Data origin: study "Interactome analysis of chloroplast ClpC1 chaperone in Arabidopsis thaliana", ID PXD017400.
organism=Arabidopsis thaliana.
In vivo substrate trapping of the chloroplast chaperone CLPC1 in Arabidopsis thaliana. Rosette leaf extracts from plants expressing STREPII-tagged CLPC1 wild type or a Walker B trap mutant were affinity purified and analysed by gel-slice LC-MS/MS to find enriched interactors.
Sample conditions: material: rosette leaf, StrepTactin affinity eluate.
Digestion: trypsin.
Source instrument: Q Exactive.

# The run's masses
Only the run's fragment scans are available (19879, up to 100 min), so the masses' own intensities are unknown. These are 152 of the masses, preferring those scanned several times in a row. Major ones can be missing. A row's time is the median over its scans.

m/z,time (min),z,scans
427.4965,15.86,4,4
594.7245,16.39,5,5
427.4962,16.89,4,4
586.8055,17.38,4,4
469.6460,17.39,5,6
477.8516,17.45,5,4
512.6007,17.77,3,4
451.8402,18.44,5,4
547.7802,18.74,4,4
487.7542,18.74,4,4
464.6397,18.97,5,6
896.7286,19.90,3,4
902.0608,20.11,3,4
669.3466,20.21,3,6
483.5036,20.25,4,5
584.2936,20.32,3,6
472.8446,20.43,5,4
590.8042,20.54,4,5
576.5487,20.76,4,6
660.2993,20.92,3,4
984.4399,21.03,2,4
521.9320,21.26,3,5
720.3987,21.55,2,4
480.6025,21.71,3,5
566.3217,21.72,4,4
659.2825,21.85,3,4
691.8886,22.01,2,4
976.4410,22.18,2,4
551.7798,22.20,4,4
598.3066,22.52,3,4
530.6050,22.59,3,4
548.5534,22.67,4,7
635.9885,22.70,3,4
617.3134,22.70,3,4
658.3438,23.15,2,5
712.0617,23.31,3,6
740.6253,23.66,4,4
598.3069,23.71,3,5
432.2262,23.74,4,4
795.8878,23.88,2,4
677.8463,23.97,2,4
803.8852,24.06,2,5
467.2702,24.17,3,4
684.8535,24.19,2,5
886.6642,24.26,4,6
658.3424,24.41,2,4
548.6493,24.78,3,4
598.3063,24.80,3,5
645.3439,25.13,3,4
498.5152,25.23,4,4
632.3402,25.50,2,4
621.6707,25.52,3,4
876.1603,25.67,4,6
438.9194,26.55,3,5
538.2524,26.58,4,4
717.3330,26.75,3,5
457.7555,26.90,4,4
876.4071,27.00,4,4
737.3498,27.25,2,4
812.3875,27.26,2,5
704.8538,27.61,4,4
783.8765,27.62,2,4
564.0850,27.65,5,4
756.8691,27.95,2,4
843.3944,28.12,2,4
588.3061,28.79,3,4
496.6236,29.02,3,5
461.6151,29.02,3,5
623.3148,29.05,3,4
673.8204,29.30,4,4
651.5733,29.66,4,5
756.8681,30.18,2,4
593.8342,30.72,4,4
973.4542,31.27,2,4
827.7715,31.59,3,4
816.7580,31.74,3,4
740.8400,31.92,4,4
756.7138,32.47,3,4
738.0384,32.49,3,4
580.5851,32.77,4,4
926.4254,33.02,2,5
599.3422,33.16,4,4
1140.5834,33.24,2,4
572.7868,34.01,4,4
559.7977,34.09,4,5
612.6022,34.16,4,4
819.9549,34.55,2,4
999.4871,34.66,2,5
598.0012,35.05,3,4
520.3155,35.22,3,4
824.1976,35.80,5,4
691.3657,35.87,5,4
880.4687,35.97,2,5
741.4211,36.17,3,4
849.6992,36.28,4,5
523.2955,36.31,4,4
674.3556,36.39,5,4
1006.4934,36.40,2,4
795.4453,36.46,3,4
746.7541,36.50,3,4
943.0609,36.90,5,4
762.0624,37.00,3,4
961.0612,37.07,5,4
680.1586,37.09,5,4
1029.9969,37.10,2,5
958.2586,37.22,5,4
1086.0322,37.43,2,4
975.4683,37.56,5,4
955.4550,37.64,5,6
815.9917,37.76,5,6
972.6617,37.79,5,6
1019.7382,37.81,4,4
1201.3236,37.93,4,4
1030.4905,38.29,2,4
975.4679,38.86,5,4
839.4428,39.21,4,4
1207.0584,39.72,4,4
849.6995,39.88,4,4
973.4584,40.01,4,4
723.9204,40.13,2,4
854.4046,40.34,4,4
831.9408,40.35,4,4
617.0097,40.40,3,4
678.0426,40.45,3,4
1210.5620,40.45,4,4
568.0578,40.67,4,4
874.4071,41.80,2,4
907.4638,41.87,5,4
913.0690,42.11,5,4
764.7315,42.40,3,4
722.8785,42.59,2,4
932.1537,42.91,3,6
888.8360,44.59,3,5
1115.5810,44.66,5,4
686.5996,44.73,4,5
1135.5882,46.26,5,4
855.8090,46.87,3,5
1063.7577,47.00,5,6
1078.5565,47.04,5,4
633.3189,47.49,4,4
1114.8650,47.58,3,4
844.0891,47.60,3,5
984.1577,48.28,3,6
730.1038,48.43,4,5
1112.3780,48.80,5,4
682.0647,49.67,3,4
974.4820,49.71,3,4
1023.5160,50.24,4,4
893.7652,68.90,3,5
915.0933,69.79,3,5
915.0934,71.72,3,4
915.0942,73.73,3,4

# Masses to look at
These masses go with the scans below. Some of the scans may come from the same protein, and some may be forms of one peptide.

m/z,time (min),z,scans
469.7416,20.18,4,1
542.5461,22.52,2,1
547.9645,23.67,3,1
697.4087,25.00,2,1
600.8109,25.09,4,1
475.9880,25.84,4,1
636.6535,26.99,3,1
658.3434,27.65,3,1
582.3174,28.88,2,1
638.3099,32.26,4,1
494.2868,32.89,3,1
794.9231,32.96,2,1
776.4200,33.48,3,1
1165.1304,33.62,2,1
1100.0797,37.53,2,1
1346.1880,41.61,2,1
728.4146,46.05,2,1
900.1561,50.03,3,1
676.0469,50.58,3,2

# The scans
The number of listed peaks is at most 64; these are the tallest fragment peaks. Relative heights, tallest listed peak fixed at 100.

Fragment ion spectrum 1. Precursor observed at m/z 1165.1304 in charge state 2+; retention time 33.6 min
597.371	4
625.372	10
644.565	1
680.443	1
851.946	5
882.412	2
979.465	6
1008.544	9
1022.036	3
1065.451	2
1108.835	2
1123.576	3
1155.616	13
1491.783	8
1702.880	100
What each peak is:
* 1008.54 = y9
* 1123.58 = y10
* 1491.78 = y14
* 1702.88 = y16
* 851.95 = y16^2+
* 1022.04 = y20^2+
* 625.37 = b7
* 597.37 = a7
* 1155.62 = precursor-17^2+
Candidate: KGVSGPVPNGPTLDIASSLYQAR via the M+2 peak (weak)
From: At4g22010 (SKS4, O65449), if the peptide is right

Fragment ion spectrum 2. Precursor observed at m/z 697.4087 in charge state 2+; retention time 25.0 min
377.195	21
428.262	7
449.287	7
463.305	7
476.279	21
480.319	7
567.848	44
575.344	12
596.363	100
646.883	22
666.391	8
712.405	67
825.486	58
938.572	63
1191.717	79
What each peak is:
* 476.28 = y4
* 575.34 = y5
* 712.41 = y6
* 825.49 = y7
* 938.57 = y8
* 567.85 = y10^2+
* 1191.72 = y11
* 596.36 = y11^2+
* 646.88 = y12^2+
* 449.29 = internal IHVV
* 463.31 = internal VLIH
Candidate: TTGPVLIHVVTEK (very strong)
From: 1-deoxy-D-xylulose-5-phosphate synthase, chloroplastic (DXS, Q38854)

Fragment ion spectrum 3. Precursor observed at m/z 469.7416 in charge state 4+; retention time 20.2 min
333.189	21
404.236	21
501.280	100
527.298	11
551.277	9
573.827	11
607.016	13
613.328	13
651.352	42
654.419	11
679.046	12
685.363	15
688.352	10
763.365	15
What each peak is:
* 333.19 = y3
* 501.28 = y5
* 763.37 = y7
* 573.83 = y11^2+
Candidate: ADDKYHGVVKFDPATGR (strong)
From: 1-deoxy-D-xylulose-5-phosphate synthase, chloroplastic (DXS, Q38854)

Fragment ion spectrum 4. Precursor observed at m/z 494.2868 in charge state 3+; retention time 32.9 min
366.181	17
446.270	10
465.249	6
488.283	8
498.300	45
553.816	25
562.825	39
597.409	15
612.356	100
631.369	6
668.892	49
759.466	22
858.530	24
What each peak is:
* 631.37 = y5
* 759.47 = y6
* 858.53 = y7
* 498.30 = y8^2+
* 562.83 = y9^2+
* 612.36 = y10^2+
* 668.89 = y11^2+
* 446.27 = y11^3+
* 553.82 = y9-18^2+
* 488.28 = precursor-18^3+
* 366.18 = internal VEH
* 465.25 = internal VEHV
Candidate: GSLVEHVKELLEK (very strong)
From: Proline--tRNA ligase, cytoplasmic (At3g62120, Q9M1R2)

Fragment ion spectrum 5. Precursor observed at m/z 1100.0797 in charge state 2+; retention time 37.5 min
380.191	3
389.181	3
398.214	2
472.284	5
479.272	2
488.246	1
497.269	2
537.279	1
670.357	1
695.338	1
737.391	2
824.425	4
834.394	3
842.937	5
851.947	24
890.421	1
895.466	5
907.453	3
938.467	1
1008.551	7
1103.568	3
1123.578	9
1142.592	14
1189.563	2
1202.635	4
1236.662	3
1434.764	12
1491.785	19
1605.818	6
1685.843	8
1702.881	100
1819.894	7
What each peak is:
* 537.28 = y4
* 737.39 = y6
* 824.43 = y7
* 895.47 = y8
* 1008.55 = y9
* 1123.58 = y10
* 1236.66 = y11
* 1434.76 = y13
* 1491.79 = y14
* 1605.82 = y15
* 1702.88 = y16
* 851.95 = y16^2+
* 497.27 = b6
* 1685.84 = y16-17
* 842.94 = y16-18^2+
* 380.19 = b5-18
Candidate: GVSGPVPNGPTLDIASSLYQAR (very strong)
From: At4g22010 (SKS4, O65449)

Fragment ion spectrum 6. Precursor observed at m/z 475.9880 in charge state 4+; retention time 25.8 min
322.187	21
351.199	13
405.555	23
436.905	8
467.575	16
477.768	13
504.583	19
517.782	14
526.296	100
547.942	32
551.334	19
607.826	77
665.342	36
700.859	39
What each peak is:
* 322.19 = y2
* 477.77 = y7^2+
* 526.30 = y8^2+
* 351.20 = y8^3+
* 607.83 = y9^2+
* 405.56 = y9^3+
* 665.34 = y10^2+
* 700.86 = y11^2+
* 467.58 = y11^3+
* 517.78 = y8-17^2+
Candidate: ELEEADYPLRHPEFR (strong)
From: Serine/threonine protein phosphatase 2A 55 kDa regulatory subunit B alpha isoform (PP2AB1, Q38821)

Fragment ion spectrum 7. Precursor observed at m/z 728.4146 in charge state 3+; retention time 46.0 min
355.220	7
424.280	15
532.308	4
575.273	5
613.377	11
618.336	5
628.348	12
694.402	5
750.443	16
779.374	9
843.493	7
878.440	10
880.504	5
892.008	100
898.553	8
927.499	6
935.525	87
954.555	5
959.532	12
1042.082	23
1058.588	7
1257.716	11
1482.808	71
What each peak is:
* 750.44 = y13^2+
* 892.01 = y16^2+
* 935.53 = y17^2+
* 1042.08 = y20^2+
Candidate: VGGVSPADITALLITLESNRR via the M+1 peak (strong)
From: tRNA uridine 5-carboxymethylaminomethyl modification enzyme C-terminal subdomain domain-containing protein (AXX17_At2g08580, A0A178VS88)

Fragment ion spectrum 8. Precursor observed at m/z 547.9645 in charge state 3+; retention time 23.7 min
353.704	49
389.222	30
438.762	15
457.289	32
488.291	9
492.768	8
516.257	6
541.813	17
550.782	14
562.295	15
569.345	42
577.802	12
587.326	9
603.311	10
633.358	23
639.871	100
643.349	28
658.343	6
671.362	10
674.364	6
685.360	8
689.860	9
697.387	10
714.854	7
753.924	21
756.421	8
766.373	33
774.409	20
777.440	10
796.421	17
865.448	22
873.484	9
What each peak is:
* 389.22 = y3
* 488.29 = y4
* 603.31 = y5
* 766.37 = y6
* 865.45 = y7
* 569.35 = b5
* 353.70 = b6^2+
* 777.44 = b7
* 438.76 = b8^2+
* 577.80 = b10^2+
Candidate: RLIGEHAVYDVDVR (very strong)
From: Enhancer of mRNA-decapping protein 4 (VCS, Q9LTT8)

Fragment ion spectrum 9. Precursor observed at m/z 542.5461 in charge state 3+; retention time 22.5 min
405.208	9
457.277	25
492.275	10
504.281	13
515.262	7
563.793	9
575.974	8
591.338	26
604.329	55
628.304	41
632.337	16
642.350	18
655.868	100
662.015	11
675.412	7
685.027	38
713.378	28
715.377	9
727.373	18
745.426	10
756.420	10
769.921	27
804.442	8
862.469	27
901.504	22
What each peak is: -
Candidate: unidentified

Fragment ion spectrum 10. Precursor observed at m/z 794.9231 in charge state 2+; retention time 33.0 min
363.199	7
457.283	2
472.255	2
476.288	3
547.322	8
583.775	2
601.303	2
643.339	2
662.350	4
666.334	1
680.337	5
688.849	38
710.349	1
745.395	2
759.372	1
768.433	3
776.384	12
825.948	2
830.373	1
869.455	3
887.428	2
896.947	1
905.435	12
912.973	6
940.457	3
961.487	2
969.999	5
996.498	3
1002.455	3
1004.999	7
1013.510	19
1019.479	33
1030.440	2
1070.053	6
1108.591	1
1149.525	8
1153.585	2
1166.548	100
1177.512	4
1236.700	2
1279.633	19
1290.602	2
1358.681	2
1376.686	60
What each peak is:
* 363.20 = y3
* 476.29 = y4
* 547.32 = y5
* 662.35 = y6
* 905.44 = y8
* 1019.48 = y9
* 1166.55 = y10
* 583.78 = y10^2+
* 1279.63 = y11
* 1376.69 = y12
* 688.85 = y12^2+
* 745.40 = y13^2+
* 759.37 = y7-17
* 887.43 = y8-18
* 1002.46 = y9-17
* 1149.53 = y10-17
* 1358.68 = y12-18
* 680.34 = y12-17^2+
* 472.26 = internal PIFN
* 601.30 = internal PIFNE
Candidate: VIPIFNENDAISTR (very strong)
From: Delta-1-pyrroline-5-carboxylate synthase A (P5CSA, P54887)

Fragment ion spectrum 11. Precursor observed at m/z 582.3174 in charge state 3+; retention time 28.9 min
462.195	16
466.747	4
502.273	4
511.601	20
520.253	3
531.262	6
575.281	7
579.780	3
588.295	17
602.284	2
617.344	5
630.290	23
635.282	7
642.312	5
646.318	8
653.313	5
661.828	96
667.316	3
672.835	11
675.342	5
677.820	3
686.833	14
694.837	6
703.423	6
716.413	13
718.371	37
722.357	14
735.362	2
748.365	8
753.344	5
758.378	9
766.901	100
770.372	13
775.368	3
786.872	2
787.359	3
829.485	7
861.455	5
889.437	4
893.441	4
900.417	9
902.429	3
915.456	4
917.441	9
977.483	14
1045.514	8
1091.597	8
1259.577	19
Compared with scan 10, this peptide measures about 156.10 Da heavier. Moved by the same mass, divided by the ion's charge: scan 10's y5 to 703.42 (y6 here), y10^2+ to 661.83 (y11^2+ here), y12^2+ to 766.90 (y13^2+ here).
What each peak is:
* 703.42 = y6
* 466.75 = y8^2+
* 531.26 = y9^2+
* 588.30 = y10^2+
* 661.83 = y11^2+
* 718.37 = y12^2+
* 766.90 = y13^2+
* 511.60 = y13^3+
* 502.27 = y4-17
* 915.46 = y8-17
* 579.78 = y10-17^2+
* 653.31 = y11-17^2+
* 758.38 = y13-17^2+
Candidate: VIPIFNENDAISTRR (very strong)
From: Delta-1-pyrroline-5-carboxylate synthase A (P5CSA, P54887)

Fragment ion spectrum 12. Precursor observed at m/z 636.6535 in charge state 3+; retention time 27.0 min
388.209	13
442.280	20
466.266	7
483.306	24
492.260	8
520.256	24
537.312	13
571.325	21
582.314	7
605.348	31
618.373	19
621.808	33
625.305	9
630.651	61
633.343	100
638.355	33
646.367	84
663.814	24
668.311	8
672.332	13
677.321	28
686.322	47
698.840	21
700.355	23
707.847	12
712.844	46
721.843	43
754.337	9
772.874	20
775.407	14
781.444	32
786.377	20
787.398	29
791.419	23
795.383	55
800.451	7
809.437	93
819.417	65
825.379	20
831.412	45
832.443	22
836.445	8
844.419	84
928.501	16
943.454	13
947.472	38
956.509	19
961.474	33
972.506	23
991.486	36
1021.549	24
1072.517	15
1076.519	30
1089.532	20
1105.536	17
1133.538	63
What each peak is:
* 466.27 = y4
* 537.31 = y5
* 638.36 = y6
* 775.41 = y7
* 388.21 = y7^2+
* 832.44 = y8
* 961.47 = y9
* 1089.53 = y10
* 520.26 = b4
* 633.34 = b5
* 819.42 = b6
* 947.47 = b7
* 1076.52 = b8
* 1133.54 = b9
* 686.32 = b11^2+
* 721.84 = b12^2+
* 795.38 = b13^2+
* 943.45 = y9-18
* 1072.52 = y10-17
* 677.32 = b11-18^2+
* 712.84 = b12-18^2+
* 786.38 = b13-18^2+
* 492.26 = a4
* 791.42 = a6
* 630.65 = precursor-18^3+
Candidate: SREFLWQEGHTAFATK (very strong)
From: Proline--tRNA ligase, cytoplasmic (At3g62120, Q9M1R2)

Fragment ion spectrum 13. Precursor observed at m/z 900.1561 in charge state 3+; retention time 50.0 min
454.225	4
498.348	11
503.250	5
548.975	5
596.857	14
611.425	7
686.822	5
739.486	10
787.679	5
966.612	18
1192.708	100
What each peak is:
* 611.43 = y5
* 739.49 = y6
* 966.61 = y8
* 1192.71 = y10
* 596.86 = y10^2+
* 503.25 = internal PEIY
Candidate: DVPEIYVQGFSTGLPENLQLPLLR (weak)
From: tRNA uridine 5-carboxymethylaminomethyl modification enzyme C-terminal subdomain domain-containing protein (AXX17_At2g08580, A0A178VS88), if the peptide is right

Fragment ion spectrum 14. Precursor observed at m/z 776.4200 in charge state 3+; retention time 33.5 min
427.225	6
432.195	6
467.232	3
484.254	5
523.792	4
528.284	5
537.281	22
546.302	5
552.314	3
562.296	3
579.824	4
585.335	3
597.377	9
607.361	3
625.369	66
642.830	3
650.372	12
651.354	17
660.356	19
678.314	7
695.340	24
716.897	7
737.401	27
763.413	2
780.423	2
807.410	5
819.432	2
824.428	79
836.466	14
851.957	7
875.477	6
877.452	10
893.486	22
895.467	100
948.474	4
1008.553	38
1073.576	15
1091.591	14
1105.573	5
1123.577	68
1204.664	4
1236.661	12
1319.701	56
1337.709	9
Relative to scan 5, this peptide measures about 128.09 Da heavier. Shared peaks include that scan's y4, y6, y7, y8, y9, y10, y11 and y16^2+. Moved by the same mass: that scan's b6 to 625.37 (b7 here).
What each peak is:
* 537.28 = y4
* 650.37 = y5
* 737.40 = y6
* 824.43 = y7
* 895.47 = y8
* 1008.55 = y9
* 1123.58 = y10
* 562.30 = y10^2+
* 1236.66 = y11
* 1337.71 = y12
* 851.96 = y16^2+
* 625.37 = b7
* 836.47 = b9
* 893.49 = b10
* 1091.59 = b12
* 546.30 = b12^2+
* 1204.66 = b13
* 1319.70 = b14
* 660.36 = b14^2+
* 716.90 = b15^2+
* 807.41 = y7-17
* 877.45 = y8-18
* 1105.57 = y10-18
* 607.36 = b7-18
* 819.43 = b9-17
* 875.48 = b10-18
* 1073.58 = b12-18
* 651.35 = b14-18^2+
* 597.38 = a7
Candidate: KGVSGPVPNGPTLDIASSLYQAR (very strong)
From: At4g22010 (SKS4, O65449)

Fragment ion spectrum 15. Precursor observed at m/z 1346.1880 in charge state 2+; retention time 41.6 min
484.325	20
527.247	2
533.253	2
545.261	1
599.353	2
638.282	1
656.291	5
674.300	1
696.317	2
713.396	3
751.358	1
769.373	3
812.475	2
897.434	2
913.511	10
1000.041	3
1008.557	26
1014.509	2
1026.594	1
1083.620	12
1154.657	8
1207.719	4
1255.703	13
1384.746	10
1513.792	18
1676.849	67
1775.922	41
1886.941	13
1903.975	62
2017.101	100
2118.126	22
What each peak is: -
Candidate: no reliable match

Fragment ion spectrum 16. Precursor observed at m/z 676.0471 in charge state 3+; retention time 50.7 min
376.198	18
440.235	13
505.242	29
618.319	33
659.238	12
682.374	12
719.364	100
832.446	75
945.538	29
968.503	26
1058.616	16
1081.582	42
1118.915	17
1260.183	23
What each peak is:
* 376.20 = y3
* 505.24 = y4
* 618.32 = y5
* 719.36 = y6
* 832.45 = y7
* 945.54 = y8
* 1058.62 = y9
* 968.50 = b11
* 1081.58 = b12
Candidate: VGGVSPADITALLITLESNR (strong)
From: tRNA uridine 5-carboxymethylaminomethyl modification enzyme C-terminal subdomain domain-containing protein (AXX17_At2g08580, A0A178VS88)

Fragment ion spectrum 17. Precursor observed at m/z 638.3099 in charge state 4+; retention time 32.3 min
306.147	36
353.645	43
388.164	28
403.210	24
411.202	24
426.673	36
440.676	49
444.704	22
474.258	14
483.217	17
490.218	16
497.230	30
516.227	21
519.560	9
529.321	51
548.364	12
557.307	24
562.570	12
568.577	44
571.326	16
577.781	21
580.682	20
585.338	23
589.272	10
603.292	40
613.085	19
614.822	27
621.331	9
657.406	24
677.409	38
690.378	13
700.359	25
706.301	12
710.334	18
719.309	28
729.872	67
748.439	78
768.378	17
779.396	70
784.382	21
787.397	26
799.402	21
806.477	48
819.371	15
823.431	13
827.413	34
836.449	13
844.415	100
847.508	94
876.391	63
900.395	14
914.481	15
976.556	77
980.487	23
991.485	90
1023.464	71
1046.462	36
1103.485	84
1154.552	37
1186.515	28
What each peak is:
* 548.36 = y4
* 677.41 = y5
* 748.44 = y6
* 847.51 = y7
* 976.56 = y8
* 557.31 = y9^2+
* 614.82 = y10^2+
* 729.87 = y12^2+
* 779.40 = y13^2+
* 980.49 = y16^2+
* 490.22 = b5
* 706.30 = b7
* 353.65 = b7^2+
* 440.68 = b8^2+
* 719.31 = b13^2+
* 568.58 = b15^3+
* 827.41 = y14-17^2+
Candidate: HGSAHTDC(pam)IVTEDHEVAELFLR (strong)
From: Delta-1-pyrroline-5-carboxylate synthase A (P5CSA, P54887)

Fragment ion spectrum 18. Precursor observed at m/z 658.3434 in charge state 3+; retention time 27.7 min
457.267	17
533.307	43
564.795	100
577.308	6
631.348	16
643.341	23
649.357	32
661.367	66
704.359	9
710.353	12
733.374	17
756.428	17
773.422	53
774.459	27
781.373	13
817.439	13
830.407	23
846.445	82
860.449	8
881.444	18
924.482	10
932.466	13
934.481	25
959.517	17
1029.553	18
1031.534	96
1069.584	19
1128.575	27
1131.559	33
What each peak is: -
Candidate: none found

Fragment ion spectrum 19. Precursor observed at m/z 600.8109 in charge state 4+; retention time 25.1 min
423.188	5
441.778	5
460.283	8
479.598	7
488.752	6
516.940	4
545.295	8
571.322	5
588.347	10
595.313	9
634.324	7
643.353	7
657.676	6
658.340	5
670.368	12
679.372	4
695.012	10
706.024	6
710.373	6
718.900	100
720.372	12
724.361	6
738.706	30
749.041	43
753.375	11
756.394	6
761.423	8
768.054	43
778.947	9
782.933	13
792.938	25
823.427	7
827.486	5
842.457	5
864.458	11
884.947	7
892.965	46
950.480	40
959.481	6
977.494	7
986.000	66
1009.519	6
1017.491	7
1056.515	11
What each peak is:
* 679.37 = y5
* 488.75 = y8^2+
* 545.30 = y9^2+
* 670.37 = y11^2+
* 718.90 = y12^2+
* 479.60 = y12^3+
* 782.93 = y13^2+
* 864.46 = y14^2+
* 892.97 = y15^2+
* 950.48 = y16^2+
* 986.00 = y17^2+
* 657.68 = y17^3+
* 959.48 = y8-17
* 710.37 = y12-17^2+
* 977.49 = y17-17^2+
Candidate: IVSEADGYQPHLIAPEQGYRR via the M+1 peak (very strong)
From: Phragmoplastin DRP1E (DRP1E, Q9FNX5)

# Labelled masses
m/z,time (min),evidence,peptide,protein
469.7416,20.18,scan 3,ADDKYHGVVKFDPATGR,DXS
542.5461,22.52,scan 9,no label,-
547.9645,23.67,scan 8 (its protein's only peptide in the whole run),RLIGEHAVYDVDVR,VCS (rests on one peptide)
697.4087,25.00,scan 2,TTGPVLIHVVTEK,DXS
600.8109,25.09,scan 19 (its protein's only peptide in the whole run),IVSEADGYQPHLIAPEQGYRR via the M+1 peak,DRP1E (rests on one peptide)
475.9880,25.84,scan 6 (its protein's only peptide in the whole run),ELEEADYPLRHPEFR,PP2AB1 (rests on one peptide)
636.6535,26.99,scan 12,SREFLWQEGHTAFATK,At3g62120
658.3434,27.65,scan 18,no label,-
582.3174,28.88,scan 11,VIPIFNENDAISTRR,P5CSA
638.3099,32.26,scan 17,HGSAHTDC(pam)IVTEDHEVAELFLR,P5CSA
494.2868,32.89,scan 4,GSLVEHVKELLEK,At3g62120
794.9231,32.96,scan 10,VIPIFNENDAISTR,P5CSA
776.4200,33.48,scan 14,KGVSGPVPNGPTLDIASSLYQAR,SKS4
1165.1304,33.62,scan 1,KGVSGPVPNGPTLDIASSLYQAR via the M+2 peak (uncertain),"SKS4, if the peptide is right"
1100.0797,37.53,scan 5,GVSGPVPNGPTLDIASSLYQAR,SKS4
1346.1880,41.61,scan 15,no label,-
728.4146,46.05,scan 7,VGGVSPADITALLITLESNRR via the M+1 peak,tRNA uridine 5-carboxymethylaminomethyl modification enzyme C-terminal subdomain domain-containing protein (A0A178VS88)
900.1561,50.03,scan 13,DVPEIYVQGFSTGLPENLQLPLLR (uncertain),"tRNA uridine 5-carboxymethylaminomethyl modification enzyme C-terminal subdomain domain-containing protein (A0A178VS88), if the peptide is right"
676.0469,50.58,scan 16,VGGVSPADITALLITLESNR,tRNA uridine 5-carboxymethylaminomethyl modification enzyme C-terminal subdomain domain-containing protein (A0A178VS88)

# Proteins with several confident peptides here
- Scans 2 and 3: 2 peptides of 1-deoxy-D-xylulose-5-phosphate synthase, chloroplastic (DXS, Q38854). These scans cover residues 352-364 and 374-390 of its 717 residues.
- Scans 4 and 12: 2 peptides of Proline--tRNA ligase, cytoplasmic (At3g62120, Q9M1R2). These scans cover residues 197-212 and 422-434 of its 530 residues.
- Scans 5 and 14: 2 peptides of At4g22010 (SKS4, O65449). These scans cover residues 297-319 of its 541 residues. Scan 1 may belong here too.
- Scans 7 and 16: 2 peptides of tRNA uridine 5-carboxymethylaminomethyl modification enzyme C-terminal subdomain domain-containing protein (AXX17_At2g08580, A0A178VS88). These scans cover residues 1070-1090 of its 1122 residues. Scan 13 may belong here too.
- Scans 10, 11 and 17: 3 peptides of Delta-1-pyrroline-5-carboxylate synthase A (P5CSA, P54887). These scans cover residues 149-163 and 620-641 of its 717 residues.